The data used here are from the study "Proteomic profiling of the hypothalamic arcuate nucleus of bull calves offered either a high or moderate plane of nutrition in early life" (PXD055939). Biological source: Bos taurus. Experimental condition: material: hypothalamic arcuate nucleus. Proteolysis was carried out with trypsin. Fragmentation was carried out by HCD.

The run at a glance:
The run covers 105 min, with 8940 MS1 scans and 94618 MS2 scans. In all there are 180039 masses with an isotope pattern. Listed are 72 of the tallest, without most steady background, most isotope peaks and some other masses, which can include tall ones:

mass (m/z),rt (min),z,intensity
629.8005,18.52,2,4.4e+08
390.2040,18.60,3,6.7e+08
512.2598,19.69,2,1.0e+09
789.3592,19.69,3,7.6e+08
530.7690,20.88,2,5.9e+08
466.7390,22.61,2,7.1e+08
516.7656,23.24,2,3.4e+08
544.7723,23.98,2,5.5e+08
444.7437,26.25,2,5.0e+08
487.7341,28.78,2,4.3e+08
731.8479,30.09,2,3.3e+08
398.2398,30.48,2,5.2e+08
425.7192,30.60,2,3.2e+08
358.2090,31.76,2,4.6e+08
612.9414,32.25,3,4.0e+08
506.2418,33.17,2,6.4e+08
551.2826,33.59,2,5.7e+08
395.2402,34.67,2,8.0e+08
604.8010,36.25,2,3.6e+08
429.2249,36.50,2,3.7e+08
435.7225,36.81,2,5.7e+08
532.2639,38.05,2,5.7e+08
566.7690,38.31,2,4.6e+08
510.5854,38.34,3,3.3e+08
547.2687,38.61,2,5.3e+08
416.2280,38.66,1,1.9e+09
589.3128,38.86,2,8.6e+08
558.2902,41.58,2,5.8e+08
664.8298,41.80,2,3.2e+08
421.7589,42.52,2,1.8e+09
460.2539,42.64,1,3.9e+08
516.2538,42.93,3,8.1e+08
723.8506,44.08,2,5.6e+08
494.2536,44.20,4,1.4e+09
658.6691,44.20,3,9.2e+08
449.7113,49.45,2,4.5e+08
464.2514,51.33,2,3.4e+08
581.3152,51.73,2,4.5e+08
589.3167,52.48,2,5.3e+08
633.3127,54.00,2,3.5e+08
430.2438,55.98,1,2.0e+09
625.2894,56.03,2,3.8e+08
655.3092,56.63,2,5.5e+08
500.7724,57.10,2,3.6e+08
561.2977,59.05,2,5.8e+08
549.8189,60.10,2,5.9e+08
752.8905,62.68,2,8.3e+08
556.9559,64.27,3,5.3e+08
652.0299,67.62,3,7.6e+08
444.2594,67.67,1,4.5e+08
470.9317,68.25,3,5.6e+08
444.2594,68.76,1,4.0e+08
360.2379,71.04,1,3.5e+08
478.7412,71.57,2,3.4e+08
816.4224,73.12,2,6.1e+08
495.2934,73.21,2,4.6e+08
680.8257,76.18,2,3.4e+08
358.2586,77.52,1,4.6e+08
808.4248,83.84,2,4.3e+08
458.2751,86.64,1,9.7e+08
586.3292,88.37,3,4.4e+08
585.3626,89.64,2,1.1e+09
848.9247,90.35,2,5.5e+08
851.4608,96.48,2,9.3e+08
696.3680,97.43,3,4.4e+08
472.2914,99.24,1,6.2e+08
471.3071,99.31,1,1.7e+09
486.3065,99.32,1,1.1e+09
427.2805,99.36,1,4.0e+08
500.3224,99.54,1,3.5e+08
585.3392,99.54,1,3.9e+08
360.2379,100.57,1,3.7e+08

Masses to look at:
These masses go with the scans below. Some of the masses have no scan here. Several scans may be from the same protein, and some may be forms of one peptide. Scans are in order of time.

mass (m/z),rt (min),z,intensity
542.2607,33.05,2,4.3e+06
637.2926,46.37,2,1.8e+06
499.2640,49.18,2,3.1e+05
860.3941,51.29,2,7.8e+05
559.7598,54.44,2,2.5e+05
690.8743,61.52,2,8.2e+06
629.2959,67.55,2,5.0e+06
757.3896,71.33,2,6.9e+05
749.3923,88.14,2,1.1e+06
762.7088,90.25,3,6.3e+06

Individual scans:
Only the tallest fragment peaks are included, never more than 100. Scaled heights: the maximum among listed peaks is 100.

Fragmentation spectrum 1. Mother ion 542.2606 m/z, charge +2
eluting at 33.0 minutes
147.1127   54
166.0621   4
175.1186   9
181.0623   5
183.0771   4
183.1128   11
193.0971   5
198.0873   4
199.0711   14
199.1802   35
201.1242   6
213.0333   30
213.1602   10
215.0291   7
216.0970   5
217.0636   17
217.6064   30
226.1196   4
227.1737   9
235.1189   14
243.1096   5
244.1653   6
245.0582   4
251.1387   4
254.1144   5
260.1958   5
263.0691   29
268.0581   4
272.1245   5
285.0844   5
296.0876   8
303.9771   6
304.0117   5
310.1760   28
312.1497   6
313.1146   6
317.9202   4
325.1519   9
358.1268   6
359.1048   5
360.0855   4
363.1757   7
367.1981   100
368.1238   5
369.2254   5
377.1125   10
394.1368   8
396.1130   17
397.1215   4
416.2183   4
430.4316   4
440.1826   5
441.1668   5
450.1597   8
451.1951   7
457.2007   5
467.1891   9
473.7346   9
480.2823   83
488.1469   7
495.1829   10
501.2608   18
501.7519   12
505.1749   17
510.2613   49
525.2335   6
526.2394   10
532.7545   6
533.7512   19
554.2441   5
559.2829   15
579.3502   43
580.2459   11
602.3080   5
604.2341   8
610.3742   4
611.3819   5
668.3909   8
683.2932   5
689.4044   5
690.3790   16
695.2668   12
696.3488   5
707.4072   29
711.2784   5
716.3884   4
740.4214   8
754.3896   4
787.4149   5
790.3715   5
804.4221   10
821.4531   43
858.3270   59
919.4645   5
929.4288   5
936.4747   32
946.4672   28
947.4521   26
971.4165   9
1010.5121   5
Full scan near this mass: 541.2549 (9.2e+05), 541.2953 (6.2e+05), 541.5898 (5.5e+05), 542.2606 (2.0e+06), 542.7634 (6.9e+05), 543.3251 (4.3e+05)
Peptide: M(ox)DNQVLGYK [confident]
Source protein: Dematin (DMTN, Q08DM1)
Assigned peaks: y_1 = 147.11, b_2-CH4SO = 199.07, int VL = 213.16, int NQ = 243.11, b_2-H2O = 245.06, b_2 = 263.07, y_2 = 310.18, b_3-CH4SO = 313.11, b_3-H2O = 359.10, b_3-NH3 = 360.09, y_3 = 367.20, b_3 = 377.11, int DNQV = 457.20, y_4 = 480.28, b_4-NH3 = 488.15, b_4 = 505.17, parent-CH4SO^2 = 510.26, parent-NH3^2 = 533.75, y_5 = 579.35, b_5 = 604.23, y_6-NH3 = 690.38, y_6 = 707.41, y_7-NH3 = 804.42, y_7 = 821.45, y_8 = 936.47

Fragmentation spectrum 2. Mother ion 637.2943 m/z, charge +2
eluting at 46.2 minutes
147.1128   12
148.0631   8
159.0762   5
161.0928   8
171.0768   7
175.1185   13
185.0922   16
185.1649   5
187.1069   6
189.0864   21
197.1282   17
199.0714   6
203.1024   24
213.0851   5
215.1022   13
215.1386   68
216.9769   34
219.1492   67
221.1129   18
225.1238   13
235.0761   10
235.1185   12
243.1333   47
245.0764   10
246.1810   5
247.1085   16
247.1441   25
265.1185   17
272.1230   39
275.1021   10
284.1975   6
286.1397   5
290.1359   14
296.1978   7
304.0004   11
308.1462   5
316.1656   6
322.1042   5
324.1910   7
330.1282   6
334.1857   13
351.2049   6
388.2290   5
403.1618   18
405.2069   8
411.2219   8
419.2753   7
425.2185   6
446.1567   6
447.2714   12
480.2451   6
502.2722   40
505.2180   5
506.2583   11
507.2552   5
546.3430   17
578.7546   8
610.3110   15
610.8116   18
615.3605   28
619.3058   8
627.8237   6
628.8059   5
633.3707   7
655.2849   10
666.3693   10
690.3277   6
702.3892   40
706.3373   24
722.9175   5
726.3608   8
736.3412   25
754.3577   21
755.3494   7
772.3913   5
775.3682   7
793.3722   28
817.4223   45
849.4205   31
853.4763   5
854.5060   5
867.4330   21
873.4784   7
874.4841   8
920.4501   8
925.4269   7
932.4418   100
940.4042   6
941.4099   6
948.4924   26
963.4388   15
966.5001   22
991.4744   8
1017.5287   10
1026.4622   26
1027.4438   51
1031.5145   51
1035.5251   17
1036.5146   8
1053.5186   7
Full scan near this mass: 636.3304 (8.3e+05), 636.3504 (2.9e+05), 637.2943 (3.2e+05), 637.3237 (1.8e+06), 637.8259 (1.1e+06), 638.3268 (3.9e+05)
Peptide: VFSM(ox)SPEEFGK [confident]
Source protein: Dematin (DMTN, Q08DM1)
Assigned peaks: y_1 = 147.11, y_2-NH3 = 187.11, a_2 = 219.15, b_2 = 247.14, b_3-H2O = 316.17, y_3 = 351.20, y_4 = 480.25, y_9-H2O^2 = 505.22, y_10-H2O^2 = 578.75, y_6 = 706.34, y_7-H2O = 775.37, y_7 = 793.37, y_8 = 940.40, y_8 M+1 = 941.41, y_9-CH4SO = 963.44, y_9 = 1027.44
Apparently also in the isolation window: ELVDDSINNVR (2+), giving y_1 = 175.12, b_2 = 243.13, y_3 = 388.23, y_4 = 502.27, y_5 = 615.36, y_6 = 702.39, y_8 = 932.44, y_9 = 1031.51

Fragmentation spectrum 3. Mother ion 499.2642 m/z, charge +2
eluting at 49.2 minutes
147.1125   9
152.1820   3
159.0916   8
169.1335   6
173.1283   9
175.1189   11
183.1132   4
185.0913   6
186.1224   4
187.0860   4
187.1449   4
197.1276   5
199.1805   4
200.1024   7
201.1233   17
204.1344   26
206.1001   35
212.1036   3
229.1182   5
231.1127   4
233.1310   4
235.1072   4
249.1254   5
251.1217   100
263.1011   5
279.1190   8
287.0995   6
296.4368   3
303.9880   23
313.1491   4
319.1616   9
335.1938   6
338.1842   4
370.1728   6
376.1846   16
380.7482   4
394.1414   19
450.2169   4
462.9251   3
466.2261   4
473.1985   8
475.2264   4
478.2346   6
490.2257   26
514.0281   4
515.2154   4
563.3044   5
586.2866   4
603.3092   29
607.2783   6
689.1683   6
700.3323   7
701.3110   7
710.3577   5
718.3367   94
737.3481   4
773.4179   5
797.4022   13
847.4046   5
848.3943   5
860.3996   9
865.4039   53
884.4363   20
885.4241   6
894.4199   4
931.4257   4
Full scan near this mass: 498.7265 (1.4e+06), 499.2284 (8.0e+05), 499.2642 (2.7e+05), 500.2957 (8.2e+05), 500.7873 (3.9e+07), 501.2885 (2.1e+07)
Peptide: ISSFLDTSK [probable]
Source protein: Dmx like 1 (DMXL1, G3N2J7)
Assigned peaks: y_1 = 147.11, a_2 = 173.13, b_2-H2O = 183.11, b_2 = 201.12, y_3 = 335.19, y_4 = 450.22, y_5 = 563.30, y_7 = 797.40, y_8 = 884.44
Apparently also in the isolation window: MFDLNGDGK (2+), giving y_2 = 204.13, y_3 = 319.16, y_4 = 376.18, b_3 = 394.14, y_5 = 490.23, y_6 = 603.31, y_7 = 718.34, y_8 = 865.40

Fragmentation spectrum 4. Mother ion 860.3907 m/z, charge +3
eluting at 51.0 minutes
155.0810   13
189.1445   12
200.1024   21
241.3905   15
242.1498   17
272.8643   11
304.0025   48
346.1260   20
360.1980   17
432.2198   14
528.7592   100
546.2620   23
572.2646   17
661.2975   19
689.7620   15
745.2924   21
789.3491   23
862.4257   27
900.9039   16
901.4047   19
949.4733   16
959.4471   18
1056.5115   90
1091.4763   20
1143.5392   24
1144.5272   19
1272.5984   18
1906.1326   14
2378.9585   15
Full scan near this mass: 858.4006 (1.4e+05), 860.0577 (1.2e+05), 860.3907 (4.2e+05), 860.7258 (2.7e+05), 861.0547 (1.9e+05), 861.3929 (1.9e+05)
Peptide: LQSTDFSPSGSEAESPGLQN(deam)GEGQR [probable]
Source protein: Dematin (DMTN, Q08DM1)
Assigned peaks: int PG = 155.08, b_2 = 242.15, y_3 = 360.20, y_10^2 = 528.76, y_5 = 546.26, y_11^2 = 572.26, y_6 = 661.30, y_7 = 789.35, y_18^2 = 900.90, y_18^2 M+1 = 901.40, y_9 = 959.45, y_10 = 1056.51, y_11 = 1143.54, y_12 = 1272.60

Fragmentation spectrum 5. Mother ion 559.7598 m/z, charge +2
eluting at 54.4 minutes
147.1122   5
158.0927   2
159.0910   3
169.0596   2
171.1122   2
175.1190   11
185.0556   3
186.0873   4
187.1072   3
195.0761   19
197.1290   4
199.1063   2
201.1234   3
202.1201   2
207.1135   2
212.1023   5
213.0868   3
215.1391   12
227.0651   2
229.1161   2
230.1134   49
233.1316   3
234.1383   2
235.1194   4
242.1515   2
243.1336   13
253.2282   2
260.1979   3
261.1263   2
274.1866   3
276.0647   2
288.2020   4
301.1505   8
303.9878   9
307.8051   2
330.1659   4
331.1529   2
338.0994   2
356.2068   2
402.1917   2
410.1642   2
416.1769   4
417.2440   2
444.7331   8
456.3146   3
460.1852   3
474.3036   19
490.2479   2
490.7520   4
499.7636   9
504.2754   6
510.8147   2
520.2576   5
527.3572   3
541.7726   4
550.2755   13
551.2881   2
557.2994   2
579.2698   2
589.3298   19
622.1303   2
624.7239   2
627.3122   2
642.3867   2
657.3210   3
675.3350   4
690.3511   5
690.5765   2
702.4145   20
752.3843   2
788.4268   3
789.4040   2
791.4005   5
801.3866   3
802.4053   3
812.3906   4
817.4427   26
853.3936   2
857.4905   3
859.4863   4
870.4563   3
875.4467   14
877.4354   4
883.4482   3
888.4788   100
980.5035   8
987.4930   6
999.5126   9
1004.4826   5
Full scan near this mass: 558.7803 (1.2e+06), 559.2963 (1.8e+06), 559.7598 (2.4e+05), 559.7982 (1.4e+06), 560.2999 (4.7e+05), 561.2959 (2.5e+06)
Peptide: DDPTWSELR [probable]
Source protein: Dmx like 1 (DMXL1, G3N2J7)
Assigned peaks: y_1-NH3 = 158.09, imm W = 159.09, y_1 = 175.12, y_2 = 288.20, y_3 = 417.24, y_7^2 = 444.73, y_4 = 504.28, y_5 = 690.35, y_6 = 791.40

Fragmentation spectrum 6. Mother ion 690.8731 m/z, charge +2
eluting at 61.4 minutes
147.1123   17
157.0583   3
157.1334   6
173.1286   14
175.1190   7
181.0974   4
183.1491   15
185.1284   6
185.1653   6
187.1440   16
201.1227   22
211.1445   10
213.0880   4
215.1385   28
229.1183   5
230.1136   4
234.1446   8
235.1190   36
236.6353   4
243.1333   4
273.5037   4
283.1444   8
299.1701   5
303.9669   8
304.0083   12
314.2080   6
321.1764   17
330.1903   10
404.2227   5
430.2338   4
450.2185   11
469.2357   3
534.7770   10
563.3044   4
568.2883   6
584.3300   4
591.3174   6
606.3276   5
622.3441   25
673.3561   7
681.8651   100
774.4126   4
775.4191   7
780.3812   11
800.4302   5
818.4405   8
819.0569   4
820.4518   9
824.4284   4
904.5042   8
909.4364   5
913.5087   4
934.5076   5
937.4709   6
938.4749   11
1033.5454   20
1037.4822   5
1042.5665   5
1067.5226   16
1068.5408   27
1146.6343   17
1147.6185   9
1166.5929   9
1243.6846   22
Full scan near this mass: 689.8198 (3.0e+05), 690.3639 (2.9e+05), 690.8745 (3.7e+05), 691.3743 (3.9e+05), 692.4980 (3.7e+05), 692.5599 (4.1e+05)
Peptide: HPIEDLIIESSK [confident]
Source protein: Dematin (DMTN, Q08DM1)
Assigned peaks: y_1 = 147.11, int PI-CO = 183.15, int DL-CO = 201.12, int PI = 211.14, int IE-CO = 215.14, int DL = 229.12, y_2 = 234.14, b_2 = 235.12, int IE = 243.13, y_3 = 321.18, b_3-H2O = 330.19, y_4 = 450.22, y_5 = 563.30, y_11^2 = 622.34, parent-H2O^2 = 681.87, b_7-H2O = 800.43, b_7 = 818.44, y_8 = 904.50, b_8-H2O = 913.51, y_9 = 1033.55, b_9-H2O = 1042.57, y_10 = 1146.63, b_10 = 1147.62, y_11 = 1243.68

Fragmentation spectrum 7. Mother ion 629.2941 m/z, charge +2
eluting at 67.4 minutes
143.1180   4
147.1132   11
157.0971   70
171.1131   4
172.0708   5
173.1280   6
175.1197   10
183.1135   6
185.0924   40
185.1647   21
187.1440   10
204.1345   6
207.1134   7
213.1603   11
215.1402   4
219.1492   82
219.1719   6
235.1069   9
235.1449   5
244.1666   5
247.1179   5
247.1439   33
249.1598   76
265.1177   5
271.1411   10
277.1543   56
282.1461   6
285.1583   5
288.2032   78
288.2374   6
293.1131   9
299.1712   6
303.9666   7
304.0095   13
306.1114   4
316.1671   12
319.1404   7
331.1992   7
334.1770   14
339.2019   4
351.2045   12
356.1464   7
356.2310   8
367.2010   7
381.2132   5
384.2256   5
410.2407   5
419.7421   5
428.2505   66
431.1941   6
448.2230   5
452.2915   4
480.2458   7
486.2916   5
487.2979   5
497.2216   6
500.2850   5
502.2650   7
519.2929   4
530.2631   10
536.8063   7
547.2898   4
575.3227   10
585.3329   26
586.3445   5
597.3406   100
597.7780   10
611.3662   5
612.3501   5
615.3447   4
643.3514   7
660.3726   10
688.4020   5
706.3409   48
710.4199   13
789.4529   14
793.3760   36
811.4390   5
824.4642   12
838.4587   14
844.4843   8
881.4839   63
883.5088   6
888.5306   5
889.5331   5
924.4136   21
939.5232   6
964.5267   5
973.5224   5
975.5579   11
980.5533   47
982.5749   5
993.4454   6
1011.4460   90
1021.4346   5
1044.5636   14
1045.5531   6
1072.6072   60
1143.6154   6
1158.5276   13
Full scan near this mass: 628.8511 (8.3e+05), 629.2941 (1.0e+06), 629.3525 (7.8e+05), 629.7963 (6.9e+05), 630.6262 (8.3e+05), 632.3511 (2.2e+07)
Compared with scan 2, the neutral mass is about 16.00 Da lighter. The peaks in common include scan 2's b_2, y_1, y_3, y_4, y_6 and y_7. Moved by the same mass: scan 2's y_8 to 924.41, y_9 to 1011.45.
Peptide: VFSMSPEEFGK [confident]
Source protein: Dematin (DMTN, Q08DM1)
Assigned peaks: y_1 = 147.11, y_2 = 204.13, a_2 = 219.15, b_2 = 247.14, int SMS = 306.11, b_3-H2O = 316.17, b_3 = 334.18, y_3 = 351.20, int PEE = 356.15, y_4 = 480.25, y_9-H2O^2 = 497.22, y_6 = 706.34, y_7 = 793.38, y_8 = 924.41, y_9 = 1011.45
Apparently also in the isolation window: IYVGNLPPDIR (2+), giving y_1 = 175.12, b_2 = 277.15, y_2 = 288.20, y_4 = 500.29, b_5 = 547.29, y_5 = 597.34, b_6 = 660.37, y_6 = 710.42, y_7 = 824.46, y_8 = 881.48, y_9 = 980.55, y_10 = 1143.62

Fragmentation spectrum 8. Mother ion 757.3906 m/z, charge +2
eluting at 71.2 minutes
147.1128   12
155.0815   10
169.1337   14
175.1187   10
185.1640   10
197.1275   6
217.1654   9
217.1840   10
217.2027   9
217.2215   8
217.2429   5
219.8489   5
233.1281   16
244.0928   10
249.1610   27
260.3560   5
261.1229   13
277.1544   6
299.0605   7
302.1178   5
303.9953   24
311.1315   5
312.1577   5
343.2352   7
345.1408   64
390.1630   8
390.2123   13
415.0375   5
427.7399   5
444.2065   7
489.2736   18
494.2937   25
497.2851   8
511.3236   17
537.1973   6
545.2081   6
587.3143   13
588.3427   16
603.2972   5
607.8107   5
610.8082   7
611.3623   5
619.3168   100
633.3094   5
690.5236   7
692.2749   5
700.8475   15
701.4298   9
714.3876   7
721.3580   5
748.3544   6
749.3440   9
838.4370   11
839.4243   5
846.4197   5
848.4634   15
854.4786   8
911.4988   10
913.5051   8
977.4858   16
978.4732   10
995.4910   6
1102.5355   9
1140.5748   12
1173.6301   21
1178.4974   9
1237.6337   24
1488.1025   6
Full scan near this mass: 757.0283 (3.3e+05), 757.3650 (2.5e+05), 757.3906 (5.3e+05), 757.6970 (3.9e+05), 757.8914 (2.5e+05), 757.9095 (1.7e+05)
Peptide: IYPYEM(ox)LVVTNR [confident]
Source protein: Dematin (DMTN, Q08DM1)
Assigned peaks: y_1 = 175.12, a_2 = 249.16, b_2 = 277.15, int PYE = 390.16, y_3 = 390.21, y_4 = 489.27, int PYEM(ox) = 537.20, y_10-CH4SO^2 = 587.31, y_5 = 588.34, y_10-NH3^2 = 610.81, y_10^2 = 619.32, y_11^2 = 700.85, y_6 = 701.43, y_7 = 848.46, y_8-CH4SO = 913.51, y_9 = 1140.57, y_10-CH4SO = 1173.63, y_10 = 1237.63

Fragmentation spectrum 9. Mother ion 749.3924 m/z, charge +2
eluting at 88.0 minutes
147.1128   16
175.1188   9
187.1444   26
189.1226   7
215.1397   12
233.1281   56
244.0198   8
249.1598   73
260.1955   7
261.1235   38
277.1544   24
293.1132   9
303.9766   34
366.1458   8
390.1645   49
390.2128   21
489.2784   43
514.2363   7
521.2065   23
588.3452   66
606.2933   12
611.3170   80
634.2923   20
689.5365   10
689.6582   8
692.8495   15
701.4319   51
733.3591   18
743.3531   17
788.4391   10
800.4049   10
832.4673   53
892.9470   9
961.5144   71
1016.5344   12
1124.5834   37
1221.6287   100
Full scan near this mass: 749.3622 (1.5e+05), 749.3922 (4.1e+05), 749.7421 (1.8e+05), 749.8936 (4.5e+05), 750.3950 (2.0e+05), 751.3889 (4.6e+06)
Compared with scan 8, this peptide measures about 16.00 Da lighter. Recurring here: that scan's b_2, y_1, y_3, y_4, y_5 and y_6. Shifted by that mass, divided by the ion's charge: that scan's y_7 to 832.47, y_9 to 1124.58, y_10 to 1221.63, y_10^2 to 611.32, y_11^2 to 692.85.
Peptide: IYPYEMLVVTNR [confident]
Source protein: Dematin (DMTN, Q08DM1)
Assigned peaks: y_1 = 175.12, int YP-CO = 233.13, a_2 = 249.16, int YP = 261.12, b_2 = 277.15, int YE = 293.11, int PYE = 390.16, y_3 = 390.21, y_4 = 489.28, int PYEM = 521.21, y_5 = 588.35, y_10^2 = 611.32, int PYEML = 634.29, y_11^2 = 692.85, y_6 = 701.43, int PYEMLV = 733.36, y_7 = 832.47, y_8 = 961.51, y_9 = 1124.58, y_10 = 1221.63

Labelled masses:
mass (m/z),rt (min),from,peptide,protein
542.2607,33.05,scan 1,M(ox)DNQVLGYK,DMTN
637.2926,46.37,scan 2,VFSM(ox)SPEEFGK,DMTN
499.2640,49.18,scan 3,ISSFLDTSK,DMXL1
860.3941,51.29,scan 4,LQSTDFSPSGSEAESPGLQN(deam)GEGQR,DMTN
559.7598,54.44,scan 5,DDPTWSELR,DMXL1
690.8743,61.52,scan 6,HPIEDLIIESSK,DMTN
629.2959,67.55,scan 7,VFSMSPEEFGK,DMTN
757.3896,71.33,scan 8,IYPYEM(ox)LVVTNR,DMTN
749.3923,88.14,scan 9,IYPYEMLVVTNR,DMTN
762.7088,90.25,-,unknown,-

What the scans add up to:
- Scans 1, 2, 4, 6, 7, 8 and 9: 5 peptides of Dematin (DMTN, Q08DM1). These scans cover residues 34-42, 162-173, 302-326, 343-354 and 380-390 of its 406 residues.
- Scans 3 and 5: 2 peptides of Dmx like 1 (DMXL1, G3N2J7). These scans cover residues 1596-1604 and 1895-1903 of its 3045 residues.